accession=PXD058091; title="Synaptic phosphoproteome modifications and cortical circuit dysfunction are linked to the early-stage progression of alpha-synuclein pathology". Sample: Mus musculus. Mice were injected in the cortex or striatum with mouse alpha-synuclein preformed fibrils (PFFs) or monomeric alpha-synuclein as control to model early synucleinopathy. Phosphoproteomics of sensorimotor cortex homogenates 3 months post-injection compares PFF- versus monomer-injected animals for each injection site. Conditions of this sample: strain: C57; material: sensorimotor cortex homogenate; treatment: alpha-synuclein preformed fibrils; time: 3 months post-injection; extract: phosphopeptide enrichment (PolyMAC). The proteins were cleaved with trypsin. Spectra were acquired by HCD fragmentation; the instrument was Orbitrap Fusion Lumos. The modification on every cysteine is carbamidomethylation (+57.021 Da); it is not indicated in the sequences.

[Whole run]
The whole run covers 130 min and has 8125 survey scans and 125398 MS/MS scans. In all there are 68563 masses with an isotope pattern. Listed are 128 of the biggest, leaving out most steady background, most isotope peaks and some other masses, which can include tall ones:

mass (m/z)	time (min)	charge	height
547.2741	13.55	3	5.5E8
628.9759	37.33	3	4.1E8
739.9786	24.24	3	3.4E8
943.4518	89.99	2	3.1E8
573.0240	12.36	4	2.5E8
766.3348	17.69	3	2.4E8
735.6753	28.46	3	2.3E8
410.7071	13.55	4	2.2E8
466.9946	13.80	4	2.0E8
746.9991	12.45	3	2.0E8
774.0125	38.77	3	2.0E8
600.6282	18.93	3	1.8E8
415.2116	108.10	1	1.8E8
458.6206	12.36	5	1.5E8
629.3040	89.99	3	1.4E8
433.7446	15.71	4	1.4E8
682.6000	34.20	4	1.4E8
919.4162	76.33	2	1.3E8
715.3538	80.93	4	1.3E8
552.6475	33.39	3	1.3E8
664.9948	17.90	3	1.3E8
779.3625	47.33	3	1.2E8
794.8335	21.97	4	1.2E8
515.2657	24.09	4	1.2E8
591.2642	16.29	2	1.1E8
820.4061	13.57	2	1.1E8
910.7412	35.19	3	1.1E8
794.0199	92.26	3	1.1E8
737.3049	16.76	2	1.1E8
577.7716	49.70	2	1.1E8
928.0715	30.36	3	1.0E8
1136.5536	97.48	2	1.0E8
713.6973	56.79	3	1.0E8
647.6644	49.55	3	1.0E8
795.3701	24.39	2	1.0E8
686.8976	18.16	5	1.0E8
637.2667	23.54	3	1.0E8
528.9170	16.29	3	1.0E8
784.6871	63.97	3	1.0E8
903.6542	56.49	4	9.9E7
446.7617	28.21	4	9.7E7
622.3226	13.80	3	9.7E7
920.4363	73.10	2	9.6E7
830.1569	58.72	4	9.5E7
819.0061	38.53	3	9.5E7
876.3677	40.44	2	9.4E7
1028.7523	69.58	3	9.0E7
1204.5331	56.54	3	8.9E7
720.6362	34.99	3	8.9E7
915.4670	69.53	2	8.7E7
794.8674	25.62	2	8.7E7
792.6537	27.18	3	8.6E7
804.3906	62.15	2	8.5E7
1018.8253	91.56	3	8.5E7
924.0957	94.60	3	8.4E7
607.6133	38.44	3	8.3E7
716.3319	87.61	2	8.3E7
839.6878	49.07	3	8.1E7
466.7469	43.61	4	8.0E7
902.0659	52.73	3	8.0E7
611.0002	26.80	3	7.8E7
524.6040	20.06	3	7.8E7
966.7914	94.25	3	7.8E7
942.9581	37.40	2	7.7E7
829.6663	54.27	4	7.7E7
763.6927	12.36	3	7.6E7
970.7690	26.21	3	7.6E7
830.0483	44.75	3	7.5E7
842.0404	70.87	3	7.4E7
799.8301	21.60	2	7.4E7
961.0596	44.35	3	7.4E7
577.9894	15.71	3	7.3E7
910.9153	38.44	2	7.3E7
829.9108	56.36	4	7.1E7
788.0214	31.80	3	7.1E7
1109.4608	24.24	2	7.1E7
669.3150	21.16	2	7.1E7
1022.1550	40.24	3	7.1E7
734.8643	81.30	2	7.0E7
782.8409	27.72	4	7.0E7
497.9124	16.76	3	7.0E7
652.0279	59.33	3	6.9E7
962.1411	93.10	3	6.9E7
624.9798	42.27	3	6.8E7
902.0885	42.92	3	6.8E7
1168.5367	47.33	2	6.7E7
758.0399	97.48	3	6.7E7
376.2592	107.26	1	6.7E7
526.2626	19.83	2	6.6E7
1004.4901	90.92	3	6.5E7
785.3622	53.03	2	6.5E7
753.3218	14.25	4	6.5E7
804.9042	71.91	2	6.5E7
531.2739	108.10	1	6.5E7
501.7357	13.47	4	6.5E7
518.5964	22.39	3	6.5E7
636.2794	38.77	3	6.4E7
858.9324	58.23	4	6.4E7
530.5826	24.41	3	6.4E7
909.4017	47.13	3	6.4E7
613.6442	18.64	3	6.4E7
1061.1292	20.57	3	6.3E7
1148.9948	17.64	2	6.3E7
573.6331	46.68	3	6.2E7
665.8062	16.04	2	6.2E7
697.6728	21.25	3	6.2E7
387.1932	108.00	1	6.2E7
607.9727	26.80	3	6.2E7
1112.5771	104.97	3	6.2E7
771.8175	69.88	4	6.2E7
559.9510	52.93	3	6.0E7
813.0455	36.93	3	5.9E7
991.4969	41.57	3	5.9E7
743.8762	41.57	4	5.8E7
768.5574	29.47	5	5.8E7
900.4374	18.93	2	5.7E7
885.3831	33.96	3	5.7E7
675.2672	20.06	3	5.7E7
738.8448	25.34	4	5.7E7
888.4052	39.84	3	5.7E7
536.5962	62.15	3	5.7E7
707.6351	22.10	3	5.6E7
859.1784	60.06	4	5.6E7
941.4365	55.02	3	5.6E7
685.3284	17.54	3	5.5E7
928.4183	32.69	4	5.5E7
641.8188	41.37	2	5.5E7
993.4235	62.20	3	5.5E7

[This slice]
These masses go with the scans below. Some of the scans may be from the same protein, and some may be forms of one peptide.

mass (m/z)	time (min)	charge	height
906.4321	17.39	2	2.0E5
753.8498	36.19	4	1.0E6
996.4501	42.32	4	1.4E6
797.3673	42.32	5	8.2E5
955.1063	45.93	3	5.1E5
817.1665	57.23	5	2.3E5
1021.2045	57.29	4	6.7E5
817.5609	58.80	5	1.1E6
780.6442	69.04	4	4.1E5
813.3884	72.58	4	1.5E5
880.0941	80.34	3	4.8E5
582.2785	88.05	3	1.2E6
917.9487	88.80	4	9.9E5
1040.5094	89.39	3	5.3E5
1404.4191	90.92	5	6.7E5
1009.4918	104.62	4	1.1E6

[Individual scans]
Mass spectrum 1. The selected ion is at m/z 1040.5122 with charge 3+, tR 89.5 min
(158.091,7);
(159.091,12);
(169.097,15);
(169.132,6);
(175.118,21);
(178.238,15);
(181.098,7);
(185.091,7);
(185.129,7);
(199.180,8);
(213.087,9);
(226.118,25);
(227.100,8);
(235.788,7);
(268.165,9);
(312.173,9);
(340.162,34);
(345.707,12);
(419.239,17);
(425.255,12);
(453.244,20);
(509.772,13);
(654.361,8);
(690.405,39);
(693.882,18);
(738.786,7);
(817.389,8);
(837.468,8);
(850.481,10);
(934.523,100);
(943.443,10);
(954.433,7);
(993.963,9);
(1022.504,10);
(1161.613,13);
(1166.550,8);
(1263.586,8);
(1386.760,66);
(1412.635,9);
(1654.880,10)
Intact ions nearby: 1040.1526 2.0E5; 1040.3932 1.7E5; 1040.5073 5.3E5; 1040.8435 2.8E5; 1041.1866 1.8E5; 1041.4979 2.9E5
Labelled peaks: y1-NH3 = 158.091, Imm-W = 159.091, AP internal = 169.097, y1 = 175.118, AL internal = 185.129, PQ internal = 226.118, PAV internal = 268.165, y2 = 312.173, PQN internal = 340.162, y6++ = 345.707, y7++ = 419.239, y3 = 425.255, PQNL internal = 453.244, y6 = 690.405, y12++ = 693.882, y7 = 837.468, y8 = 934.523, y12 = 1386.760
Ranked matches:
1. WENQGS[+79.9663]PQTSLSAPAVPQNLPFPPALHR, 0.55
2. WENQGSPQTSLS[+79.9663]APAVPQNLPFPPALHR, 0.20
3. WENQGSPQTS[+79.9663]LSAPAVPQNLPFPPALHR, 0.10
4. WENQGSPQT[+79.9663]SLSAPAVPQNLPFPPALHR, 0.05

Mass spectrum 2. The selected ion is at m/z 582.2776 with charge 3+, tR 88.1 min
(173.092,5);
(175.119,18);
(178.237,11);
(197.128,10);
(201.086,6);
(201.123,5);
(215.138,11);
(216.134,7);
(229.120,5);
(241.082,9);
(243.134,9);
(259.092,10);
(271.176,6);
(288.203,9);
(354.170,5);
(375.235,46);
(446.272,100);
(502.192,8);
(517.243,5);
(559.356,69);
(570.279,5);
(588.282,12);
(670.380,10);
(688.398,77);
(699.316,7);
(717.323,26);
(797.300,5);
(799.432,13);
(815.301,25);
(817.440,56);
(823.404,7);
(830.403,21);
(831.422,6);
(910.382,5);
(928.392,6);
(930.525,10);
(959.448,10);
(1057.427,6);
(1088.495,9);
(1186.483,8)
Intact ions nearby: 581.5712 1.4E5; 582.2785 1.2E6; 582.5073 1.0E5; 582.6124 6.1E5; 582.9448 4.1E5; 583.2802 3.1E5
Labelled peaks: TA internal = 173.092, y1 = 175.119, AE internal = 201.086, SI internal = 201.123, EL-CO internal = 215.138, b2 = 216.134, EE-H2O internal = 241.082, EL internal = 243.134, EE internal = 259.092, y2-NH3 = 271.176, y2 = 288.203, y3 = 375.235, y4 = 446.272, b5-H3PO4 = 517.243, y5 = 559.356, b6-H3PO4 = 588.282, y6 = 688.398, b7-H3PO4 = 717.323, y7-H2O = 799.432, b7 = 815.301, y7 = 817.440, b8-H3PO4 = 830.403, b8-H2O = 910.382, b8 = 928.392, y8 = 930.525, b9-H3PO4 = 959.448, b9 = 1057.427, b10-H3PO4 = 1088.495
Ranked matches:
1. SKS[+79.9663]MTAELEELASIR, 0.55
2. SKSMT[+79.9663]AELEELASIR, 0.35
3. S[+79.9663]KSMTAELEELASIR, 0.05

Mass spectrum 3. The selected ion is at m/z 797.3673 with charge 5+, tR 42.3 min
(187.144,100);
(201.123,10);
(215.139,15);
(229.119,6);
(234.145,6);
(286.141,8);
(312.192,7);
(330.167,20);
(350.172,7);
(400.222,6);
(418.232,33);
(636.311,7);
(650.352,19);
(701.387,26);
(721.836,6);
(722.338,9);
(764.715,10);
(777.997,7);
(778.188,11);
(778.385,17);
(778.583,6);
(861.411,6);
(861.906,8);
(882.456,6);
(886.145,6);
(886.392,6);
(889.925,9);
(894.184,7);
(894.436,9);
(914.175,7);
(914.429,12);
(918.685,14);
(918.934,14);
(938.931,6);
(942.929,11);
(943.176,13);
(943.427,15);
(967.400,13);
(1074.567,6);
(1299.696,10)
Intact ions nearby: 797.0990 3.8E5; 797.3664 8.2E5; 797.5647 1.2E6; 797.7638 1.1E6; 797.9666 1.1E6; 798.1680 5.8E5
Labelled peaks: a2 = 187.144, ID-CO internal = 201.123, b2 = 215.139, ID internal = 229.119, y2 = 234.145, DLG internal = 286.141, b3 = 330.167, y4-H2O = 400.222, y4 = 418.232, y13++ = 650.352, y7 = 701.387, y17-H2O++ = 894.436, y18++ = 938.931, y11 = 1074.567, y13 = 1299.696
Ranked matches:
1. TIDLGAAAHYTGDKAS[+79.9663]PDQNAS[+79.9663]THTPQSSAKPSVPSSK, 0.10
2. TIDLGAAAHYTGDKAS[+79.9663]PDQNASTHT[+79.9663]PQSSAKPSVPSSK, 0.10
3. TIDLGAAAHYTGDKAS[+79.9663]PDQNAST[+79.9663]HTPQSSAKPSVPSSK, 0.05
4. TIDLGAAAHYT[+79.9663]GDKAS[+79.9663]PDQNASTHTPQSSAKPSVPSSK, 0.05

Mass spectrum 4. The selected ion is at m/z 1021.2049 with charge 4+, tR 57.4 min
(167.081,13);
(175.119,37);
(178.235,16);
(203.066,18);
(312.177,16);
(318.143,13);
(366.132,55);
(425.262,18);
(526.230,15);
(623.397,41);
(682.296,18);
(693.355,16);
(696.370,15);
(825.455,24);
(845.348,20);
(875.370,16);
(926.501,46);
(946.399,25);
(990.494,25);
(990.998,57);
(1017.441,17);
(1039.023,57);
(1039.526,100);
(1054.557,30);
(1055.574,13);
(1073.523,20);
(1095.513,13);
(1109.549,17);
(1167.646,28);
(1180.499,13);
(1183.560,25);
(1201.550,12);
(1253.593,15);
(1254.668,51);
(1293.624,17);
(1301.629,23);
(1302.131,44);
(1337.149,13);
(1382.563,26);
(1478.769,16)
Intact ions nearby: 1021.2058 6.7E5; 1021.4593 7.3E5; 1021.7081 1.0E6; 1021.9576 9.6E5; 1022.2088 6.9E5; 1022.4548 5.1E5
Labelled peaks: y1 = 175.119, b2 = 203.066, y2 = 312.177, b3 = 366.132, y3 = 425.262, y5 = 623.397, y12++ = 696.370, y7 = 825.455, y8 = 926.501, y18++ = 990.494, y18++ isotope = 990.998, y19++ = 1039.023, y19++ isotope = 1039.526, y9 = 1054.557, y10 = 1167.646, y11 = 1254.668, y25-H3PO4++ = 1301.629, y25-H3PO4++ isotope = 1302.131, y26-H3PO4++ = 1337.149, b13 = 1382.563, y13 = 1478.769
Ranked matches:
1. SDYATYSNSNHAAPSSNAS[+79.9663]PPEGFASHSLQTSDVVIHR, 0.75
2. SDYATYSNSNHAAPS[+79.9663]SNASPPEGFASHSLQTSDVVIHR, 0.05
3. SDYATYSNSNHAAPSS[+79.9663]NASPPEGFASHSLQTSDVVIHR, 0.05

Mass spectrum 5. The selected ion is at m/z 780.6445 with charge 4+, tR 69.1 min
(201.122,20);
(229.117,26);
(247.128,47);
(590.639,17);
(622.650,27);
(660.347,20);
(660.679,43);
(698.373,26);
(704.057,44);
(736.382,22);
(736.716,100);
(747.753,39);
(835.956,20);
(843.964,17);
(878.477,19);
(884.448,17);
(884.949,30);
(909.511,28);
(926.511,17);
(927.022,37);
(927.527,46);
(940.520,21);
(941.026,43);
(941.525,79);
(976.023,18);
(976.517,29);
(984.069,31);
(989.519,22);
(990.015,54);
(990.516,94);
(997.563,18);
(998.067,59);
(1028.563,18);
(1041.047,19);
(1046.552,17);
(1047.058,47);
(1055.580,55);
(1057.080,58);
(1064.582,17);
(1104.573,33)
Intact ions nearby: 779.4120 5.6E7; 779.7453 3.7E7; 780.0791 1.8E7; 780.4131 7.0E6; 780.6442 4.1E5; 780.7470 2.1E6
Labelled peaks: y17++ = 878.477, y20++ = 1041.047, y10-NH3 = 1046.552
Ranked matches:
1. S[+79.9663]MIILQDSAPEVGDVPRPAPAATPPERPK, 0.55

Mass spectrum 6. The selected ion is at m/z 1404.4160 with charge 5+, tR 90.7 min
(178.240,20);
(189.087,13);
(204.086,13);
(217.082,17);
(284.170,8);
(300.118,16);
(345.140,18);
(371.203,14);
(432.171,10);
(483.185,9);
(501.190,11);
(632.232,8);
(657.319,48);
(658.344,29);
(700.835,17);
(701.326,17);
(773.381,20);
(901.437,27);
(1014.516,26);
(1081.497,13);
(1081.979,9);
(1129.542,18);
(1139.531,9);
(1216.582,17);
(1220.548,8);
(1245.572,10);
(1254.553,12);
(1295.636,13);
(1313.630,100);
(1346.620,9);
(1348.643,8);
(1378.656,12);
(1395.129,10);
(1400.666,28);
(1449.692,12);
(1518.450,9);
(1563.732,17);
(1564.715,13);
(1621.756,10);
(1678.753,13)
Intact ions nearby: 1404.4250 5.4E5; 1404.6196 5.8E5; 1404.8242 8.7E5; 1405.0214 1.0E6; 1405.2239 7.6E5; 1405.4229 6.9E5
Labelled peaks: no ion series assigned
Ranked matches: unknown

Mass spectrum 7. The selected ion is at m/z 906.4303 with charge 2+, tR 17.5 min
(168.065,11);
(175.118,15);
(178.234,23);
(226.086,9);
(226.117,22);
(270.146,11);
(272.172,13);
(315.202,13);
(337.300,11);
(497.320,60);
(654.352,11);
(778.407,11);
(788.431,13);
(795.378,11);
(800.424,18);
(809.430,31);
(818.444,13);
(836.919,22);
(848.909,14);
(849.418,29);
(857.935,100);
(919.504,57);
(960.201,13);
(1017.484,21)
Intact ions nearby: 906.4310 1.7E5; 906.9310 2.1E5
Labelled peaks: y1 = 175.118, b3-NH3 = 226.086, y4 = 497.320, b10 = 795.378, y8-H3PO4 = 919.504, y8 = 1017.484
Ranked matches:
1. GNAGGGGPQVPQQS[+79.9663]PPKR, 0.60

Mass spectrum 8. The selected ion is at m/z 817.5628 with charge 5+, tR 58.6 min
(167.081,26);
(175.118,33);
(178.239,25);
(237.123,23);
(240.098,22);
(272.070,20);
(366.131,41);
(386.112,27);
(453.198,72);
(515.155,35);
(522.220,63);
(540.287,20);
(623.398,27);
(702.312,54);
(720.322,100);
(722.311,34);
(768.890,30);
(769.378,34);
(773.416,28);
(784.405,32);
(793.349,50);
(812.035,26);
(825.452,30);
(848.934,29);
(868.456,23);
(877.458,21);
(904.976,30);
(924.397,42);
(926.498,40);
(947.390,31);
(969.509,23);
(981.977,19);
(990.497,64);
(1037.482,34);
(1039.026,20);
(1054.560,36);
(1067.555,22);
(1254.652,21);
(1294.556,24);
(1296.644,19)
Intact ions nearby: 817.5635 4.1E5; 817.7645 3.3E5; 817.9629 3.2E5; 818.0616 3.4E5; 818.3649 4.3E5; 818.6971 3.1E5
Labelled peaks: y1 = 175.118, b3 = 366.131, y5 = 623.398, y7 = 825.452, y15++ = 848.934, y16-H2O++ = 868.456, y16++ = 877.458, y8 = 926.498, y18-NH3++ = 981.977, y18++ = 990.497, y19++ = 1039.026, y9 = 1054.560
Ranked matches:
1. SDYATYSNSNHAAPSSNAS[+79.9663]PPEGFASHSLQTSDVVIHR selected as M+2, 0.25
2. SDYATYS[+79.9663]NSNHAAPSSNASPPEGFASHSLQTSDVVIHR selected as M+2, 0.10
3. SDYATYSNSNHAAPS[+79.9663]SN[+0.9840]ASPPEGFASHSLQTSDVVIHR selected as M+1, 0.10
4. SDYATYSNSN[+0.9840]HAAPS[+79.9663]SNASPPEGFASHSLQTSDVVIHR selected as M+1, 0.10

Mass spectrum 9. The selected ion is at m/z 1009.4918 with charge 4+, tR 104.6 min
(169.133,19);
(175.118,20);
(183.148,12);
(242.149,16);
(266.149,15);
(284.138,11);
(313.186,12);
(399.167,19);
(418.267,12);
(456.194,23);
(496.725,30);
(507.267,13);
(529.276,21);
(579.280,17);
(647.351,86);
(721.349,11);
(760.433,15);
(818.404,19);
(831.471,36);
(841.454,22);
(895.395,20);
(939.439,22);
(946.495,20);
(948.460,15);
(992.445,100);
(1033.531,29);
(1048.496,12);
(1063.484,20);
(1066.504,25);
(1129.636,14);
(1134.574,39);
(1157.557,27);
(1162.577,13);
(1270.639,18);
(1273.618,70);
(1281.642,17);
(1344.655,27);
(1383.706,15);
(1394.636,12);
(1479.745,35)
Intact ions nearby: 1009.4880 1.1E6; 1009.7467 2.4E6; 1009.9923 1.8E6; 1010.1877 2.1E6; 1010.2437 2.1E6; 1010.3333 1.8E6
Labelled peaks: y1 = 175.118, b2 = 242.149, PPA internal = 266.149, b3 = 313.186, DPW internal = 399.167, y5 = 647.351, y6 = 760.433, y7 = 831.471, b9-H3PO4 = 841.454, b9 = 939.439, y8 = 946.495, y9 = 1033.531, y10 = 1134.574, y11 = 1281.642, b14 = 1394.636, y13 = 1479.745
Ranked matches:
1. LQAPS[+79.9663]PPPAPVGSDPWGGPVLGPWDPTFTSDALPFLDR, 0.85

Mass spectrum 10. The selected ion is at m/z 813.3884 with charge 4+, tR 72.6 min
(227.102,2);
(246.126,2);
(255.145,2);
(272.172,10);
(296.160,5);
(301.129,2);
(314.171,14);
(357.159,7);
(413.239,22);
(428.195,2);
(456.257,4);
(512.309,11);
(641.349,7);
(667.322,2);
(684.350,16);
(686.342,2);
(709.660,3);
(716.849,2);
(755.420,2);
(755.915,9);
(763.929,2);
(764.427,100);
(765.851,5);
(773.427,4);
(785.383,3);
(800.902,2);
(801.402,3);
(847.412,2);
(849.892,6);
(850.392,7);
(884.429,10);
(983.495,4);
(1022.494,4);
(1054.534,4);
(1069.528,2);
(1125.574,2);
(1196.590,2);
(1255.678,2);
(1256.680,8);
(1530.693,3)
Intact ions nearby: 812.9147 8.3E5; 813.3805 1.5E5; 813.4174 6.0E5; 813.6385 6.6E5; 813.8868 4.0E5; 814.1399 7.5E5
Labelled peaks: y2-NH3 = 255.145, y2 = 272.172, ELA-H2O internal = 296.160, ELA internal = 314.171, PMQ internal = 357.159, APMQ internal = 428.195, y4 = 456.257, y6-NH3 = 667.322, y6 = 684.350, b14++ = 765.851, b7 = 785.383, b16-H3PO4++ = 800.902, b16-H3PO4++ isotope = 801.402, b16++ = 849.892, b16++ isotope = 850.392, y8 = 884.429, y9 = 983.495, b10-H3PO4 = 1022.494, y10 = 1054.534, y11 = 1125.574, b14 = 1530.693
Ranked matches:
1. LGAEEERPGT[+79.9663]PELAPAPMQAAAVAEPMPSPR, 0.90

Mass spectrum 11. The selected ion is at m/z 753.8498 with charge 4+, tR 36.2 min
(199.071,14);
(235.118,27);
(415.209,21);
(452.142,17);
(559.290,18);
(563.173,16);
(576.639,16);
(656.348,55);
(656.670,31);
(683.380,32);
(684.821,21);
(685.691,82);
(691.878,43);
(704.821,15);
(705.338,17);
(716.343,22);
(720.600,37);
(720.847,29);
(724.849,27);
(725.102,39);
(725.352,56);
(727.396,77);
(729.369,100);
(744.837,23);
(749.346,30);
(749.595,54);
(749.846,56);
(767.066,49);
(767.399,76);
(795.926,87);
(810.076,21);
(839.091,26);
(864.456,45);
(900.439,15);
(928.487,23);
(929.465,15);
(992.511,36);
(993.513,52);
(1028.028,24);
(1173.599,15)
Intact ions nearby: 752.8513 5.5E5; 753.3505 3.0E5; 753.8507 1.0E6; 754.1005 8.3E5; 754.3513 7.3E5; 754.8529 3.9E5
Labelled peaks: b2-NH3 = 199.071, y18+++ = 576.639, y21+++ = 685.691, y15++ = 691.878, y16++ = 727.396, y22+++ = 729.369, precursor-H2O++++ = 749.346, precursor-NH3++++ = 749.595, precursor-NH3++++ isotope = 749.846, y23+++ = 767.066, y23+++ isotope = 767.399, y17++ = 795.926, y24+++ = 810.076, y25+++ = 839.091, y18++ = 864.456, y19++ = 928.487, y20++ = 992.511, y21++ = 1028.028
Ranked matches:
1. QSS[+79.9663]DSELMAQQHHAASTGLASAAGPARPR, 0.40
2. QSSDS[+79.9663]ELMAQQHHAASTGLASAAGPARPR, 0.35
3. QS[+79.9663]SDSELMAQQHHAASTGLASAAGPARPR, 0.10

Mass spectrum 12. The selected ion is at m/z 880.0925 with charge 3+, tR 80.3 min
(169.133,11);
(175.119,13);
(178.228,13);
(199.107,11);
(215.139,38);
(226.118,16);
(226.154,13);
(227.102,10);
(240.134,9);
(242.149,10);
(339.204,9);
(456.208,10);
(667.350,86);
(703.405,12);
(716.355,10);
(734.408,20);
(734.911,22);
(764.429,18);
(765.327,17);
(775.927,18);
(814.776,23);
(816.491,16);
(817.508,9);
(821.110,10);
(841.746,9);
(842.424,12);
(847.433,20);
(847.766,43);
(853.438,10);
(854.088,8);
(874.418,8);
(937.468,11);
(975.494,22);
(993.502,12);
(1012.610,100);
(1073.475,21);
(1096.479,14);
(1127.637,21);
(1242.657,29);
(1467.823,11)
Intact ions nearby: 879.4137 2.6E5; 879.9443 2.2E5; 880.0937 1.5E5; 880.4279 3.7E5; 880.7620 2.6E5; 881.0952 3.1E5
Labelled peaks: y1 = 175.119, PT internal = 199.107, LT internal = 215.139, PQ internal = 226.118, PK internal = 226.154, a3 = 242.149, PKDD internal = 456.208, b7-H3PO4 = 667.350, y6 = 703.405, y13++ = 734.408, y13++ isotope = 734.911, b7 = 765.327, y14-H3PO4++ = 775.927, y7 = 816.491, precursor-H3PO4+++ = 847.433, precursor-H3PO4+++ isotope = 847.766, precursor-NH3+++ = 874.418, y16++ = 937.468, y9 = 1012.610, b10-H3PO4 = 1073.475, y10 = 1127.637, y11 = 1242.657, y13 = 1467.823
Ranked matches:
1. APTTRGT[+79.9663]PQT[+79.9663]PKDDPVLTLLSNR, 0.60
2. APTT[+79.9663]RGTPQT[+79.9663]PKDDPVLTLLSNR, 0.15
3. APT[+79.9663]TRGTPQT[+79.9663]PKDDPVLTLLSNR, 0.15

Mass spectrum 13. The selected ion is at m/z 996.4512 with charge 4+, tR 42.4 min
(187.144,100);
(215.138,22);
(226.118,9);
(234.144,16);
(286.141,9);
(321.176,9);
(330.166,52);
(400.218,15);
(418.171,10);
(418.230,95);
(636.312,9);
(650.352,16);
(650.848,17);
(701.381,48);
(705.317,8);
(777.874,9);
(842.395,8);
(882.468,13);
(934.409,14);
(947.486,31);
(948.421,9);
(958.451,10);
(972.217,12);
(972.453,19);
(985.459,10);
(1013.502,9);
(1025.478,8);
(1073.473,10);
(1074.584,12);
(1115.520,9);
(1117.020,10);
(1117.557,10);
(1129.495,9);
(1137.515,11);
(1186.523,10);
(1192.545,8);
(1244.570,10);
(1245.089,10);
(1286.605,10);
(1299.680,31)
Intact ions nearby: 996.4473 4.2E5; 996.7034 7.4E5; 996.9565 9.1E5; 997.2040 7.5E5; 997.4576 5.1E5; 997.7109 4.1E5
Labelled peaks: a2 = 187.144, b2 = 215.138, PQ internal = 226.118, y2 = 234.144, DLG internal = 286.141, y3 = 321.176, b3 = 330.166, y4-H2O = 400.218, y4 = 418.230, y13++ = 650.352, y13++ isotope = 650.848, y7 = 701.381, b16-H3PO4++ = 777.874, b10 = 1013.502, y11 = 1074.584, b13 = 1286.605, y13 = 1299.680
Ranked matches:
1. TIDLGAAAHYTGDKAS[+79.9663]PDQNAS[+79.9663]THTPQSSAKPSVPSSK, 0.30
2. TIDLGAAAHYTGDKAS[+79.9663]PDQNASTHT[+79.9663]PQSSAKPSVPSSK, 0.30
3. TIDLGAAAHYTGDKAS[+79.9663]PDQNAST[+79.9663]HTPQSSAKPSVPSSK, 0.15

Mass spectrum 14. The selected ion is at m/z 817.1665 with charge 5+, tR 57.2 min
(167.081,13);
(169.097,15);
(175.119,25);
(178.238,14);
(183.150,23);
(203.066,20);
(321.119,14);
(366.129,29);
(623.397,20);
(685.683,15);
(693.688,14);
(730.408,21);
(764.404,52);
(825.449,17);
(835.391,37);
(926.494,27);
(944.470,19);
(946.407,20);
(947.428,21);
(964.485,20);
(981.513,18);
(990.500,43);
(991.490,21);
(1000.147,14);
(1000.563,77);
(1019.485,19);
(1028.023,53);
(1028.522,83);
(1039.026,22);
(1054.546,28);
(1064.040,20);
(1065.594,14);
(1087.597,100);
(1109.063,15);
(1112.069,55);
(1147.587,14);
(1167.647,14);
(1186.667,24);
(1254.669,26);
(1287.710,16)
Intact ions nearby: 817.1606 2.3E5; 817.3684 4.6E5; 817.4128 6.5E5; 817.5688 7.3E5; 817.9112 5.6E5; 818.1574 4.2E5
Labelled peaks: y1 = 175.119, b2 = 203.066, b3 = 366.129, y5 = 623.397, y7 = 825.449, y8 = 926.494, y18++ = 990.500, y19++ = 1039.026, y21-H3PO4++ = 1109.063, y10 = 1167.647, y11 = 1254.669
Ranked matches:
1. SDYATYSNSNHAAPSSNAS[+79.9663]PPEGFASHSLQTSDVVIHR, 0.50
2. SDYATYS[+79.9663]NSNHAAPSSNASPPEGFASHSLQTSDVVIHR, 0.10
3. SDYATYSNS[+79.9663]NHAAPSSNASPPEGFASHSLQTSDVVIHR, 0.05
4. SDYATY[+79.9663]SNSNHAAPSSNASPPEGFASHSLQTSDVVIHR, 0.05

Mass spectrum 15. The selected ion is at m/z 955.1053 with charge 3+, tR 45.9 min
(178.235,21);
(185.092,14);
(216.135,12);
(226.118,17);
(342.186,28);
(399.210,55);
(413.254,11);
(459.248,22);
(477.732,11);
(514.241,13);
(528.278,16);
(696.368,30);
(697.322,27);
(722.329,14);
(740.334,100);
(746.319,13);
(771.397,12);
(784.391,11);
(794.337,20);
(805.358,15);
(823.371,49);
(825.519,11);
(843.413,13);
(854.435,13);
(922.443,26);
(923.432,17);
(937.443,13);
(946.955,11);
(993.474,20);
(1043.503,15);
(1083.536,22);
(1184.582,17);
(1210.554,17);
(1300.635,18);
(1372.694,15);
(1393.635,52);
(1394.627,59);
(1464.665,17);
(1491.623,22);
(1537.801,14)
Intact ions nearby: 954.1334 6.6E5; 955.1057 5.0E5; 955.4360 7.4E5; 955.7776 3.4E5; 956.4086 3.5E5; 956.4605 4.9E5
Labelled peaks: PS internal = 185.092, SK internal = 216.135, PML internal = 342.186, y3 = 399.210, b10-H2O++ = 477.732, y4 = 514.241, y13-H3PO4++ = 697.322, y6-H2O = 722.329, y6 = 740.334, y13++ = 746.319, b7 = 771.397, y7-H3PO4 = 823.371, y8-H3PO4 = 922.443, y9-H3PO4 = 993.474, b11 = 1043.503, b13-NH3 = 1184.582, b14 = 1300.635, y13-H3PO4 = 1393.635, y13-H3PO4 isotope = 1394.627, y14-H3PO4 = 1464.665, y13 = 1491.623
Ranked matches:
1. DSKPMLVGSGAASVAPSSEAVT[+79.9663]PEDHSR selected as M+1, 0.90

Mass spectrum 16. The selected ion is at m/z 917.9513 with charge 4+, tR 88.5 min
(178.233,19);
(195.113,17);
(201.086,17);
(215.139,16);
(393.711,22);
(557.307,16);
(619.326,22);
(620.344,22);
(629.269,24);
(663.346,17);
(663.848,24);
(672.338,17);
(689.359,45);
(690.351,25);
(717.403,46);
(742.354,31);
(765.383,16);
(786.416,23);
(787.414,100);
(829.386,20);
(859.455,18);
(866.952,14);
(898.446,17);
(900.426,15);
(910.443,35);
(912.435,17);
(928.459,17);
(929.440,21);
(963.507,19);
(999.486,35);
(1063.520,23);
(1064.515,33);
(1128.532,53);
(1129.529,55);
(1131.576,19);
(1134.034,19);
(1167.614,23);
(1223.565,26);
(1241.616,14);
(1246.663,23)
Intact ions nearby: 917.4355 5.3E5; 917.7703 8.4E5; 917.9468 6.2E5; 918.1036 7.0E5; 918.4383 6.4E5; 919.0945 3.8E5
Labelled peaks: y8-H3PO4++ = 393.711, y6 = 620.344, y13-H3PO4++ = 663.346, y13-H3PO4++ isotope = 663.848, y7 = 717.403, y8-H3PO4 = 786.416, y8-H3PO4 isotope = 787.414, b9 = 859.455, y11-H3PO4 = 1131.576
Ranked matches:
1. GIPPPPQTAPPPPPAPYYFDSGPPPTFS[+79.9663]PPPPPGR selected as M+1, 0.30
2. GIPPPPQTAPPPPPAPY[+79.9663]YFDSGPPPTFSPPPPPGR selected as M+1, 0.15
3. GIPPPPQTAPPPPPAPYY[+79.9663]FDSGPPPTFSPPPPPGR selected as M+1, 0.15

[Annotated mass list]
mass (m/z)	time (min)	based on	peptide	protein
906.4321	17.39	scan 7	GNAGGGGPQVPQQS[+79.9663]PPKR (uncertain)	Fam53c, if the peptide is right
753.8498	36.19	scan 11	QSS[+79.9663]DSELMAQQHHAASTGLASAAGPARPR (site uncertain)	Shank3
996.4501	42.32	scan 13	TIDLGAAAHYTGDKAS[+79.9663]PDQNAS[+79.9663]THTPQSSAKPSVPSSK (only a guess)	Clint1, if the peptide is right
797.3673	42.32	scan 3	TIDLGAAAHYTGDKAS[+79.9663]PDQNAS[+79.9663]THTPQSSAKPSVPSSK (only a guess)	Clint1, if the peptide is right
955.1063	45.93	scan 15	DSKPMLVGSGAASVAPSSEAVT[+79.9663]PEDHSR selected as M+1	Ttc3
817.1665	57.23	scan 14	SDYATYSNSNHAAPSSNAS[+79.9663]PPEGFASHSLQTSDVVIHR (uncertain)	Magi2, if the peptide is right
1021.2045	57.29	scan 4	SDYATYSNSNHAAPSSNAS[+79.9663]PPEGFASHSLQTSDVVIHR (site uncertain)	Magi2
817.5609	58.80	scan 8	SDYATYSNSNHAAPSSNAS[+79.9663]PPEGFASHSLQTSDVVIHR selected as M+2 (only a guess)	Magi2, if the peptide is right
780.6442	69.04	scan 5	S[+79.9663]MIILQDSAPEVGDVPRPAPAATPPERPK (uncertain)	Shank3, if the peptide is right
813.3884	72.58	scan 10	LGAEEERPGT[+79.9663]PELAPAPMQAAAVAEPMPSPR	Shank3
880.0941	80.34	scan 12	APTTRGT[+79.9663]PQT[+79.9663]PKDDPVLTLLSNR (site uncertain)	Cnnm1
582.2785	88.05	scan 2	SKS[+79.9663]MTAELEELASIR (site uncertain)	Shank3
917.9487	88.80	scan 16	GIPPPPQTAPPPPPAPYYFDSGPPPTFS[+79.9663]PPPPPGR selected as M+1 (only a guess)	Shank3, if the peptide is right
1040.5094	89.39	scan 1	WENQGS[+79.9663]PQTSLSAPAVPQNLPFPPALHR (site uncertain)	Magi2
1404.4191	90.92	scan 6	unlabelled	-
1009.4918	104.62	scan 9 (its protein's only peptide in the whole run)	LQAPS[+79.9663]PPPAPVGSDPWGGPVLGPWDPTFTSDALPFLDR	Zfr2 (rests on one peptide)

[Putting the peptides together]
- Scans 1 and 4: 2 peptides of Membrane-associated guanylate kinase, WW and PDZ domain-containing protein 2 (Magi2, Q9WVQ1). These scans cover residues 697-724 and 887-924 of its 1275 residues. Scans 8 and 14 may belong here too.
- Scans 2, 10 and 11: 3 peptides of SH3 and multiple ankyrin repeat domains protein 3 (Shank3, Q4ACU6). These scans cover residues 692-706, 1225-1255 and 1436-1464 of its 1730 residues. Scans 5 and 16 may belong here too.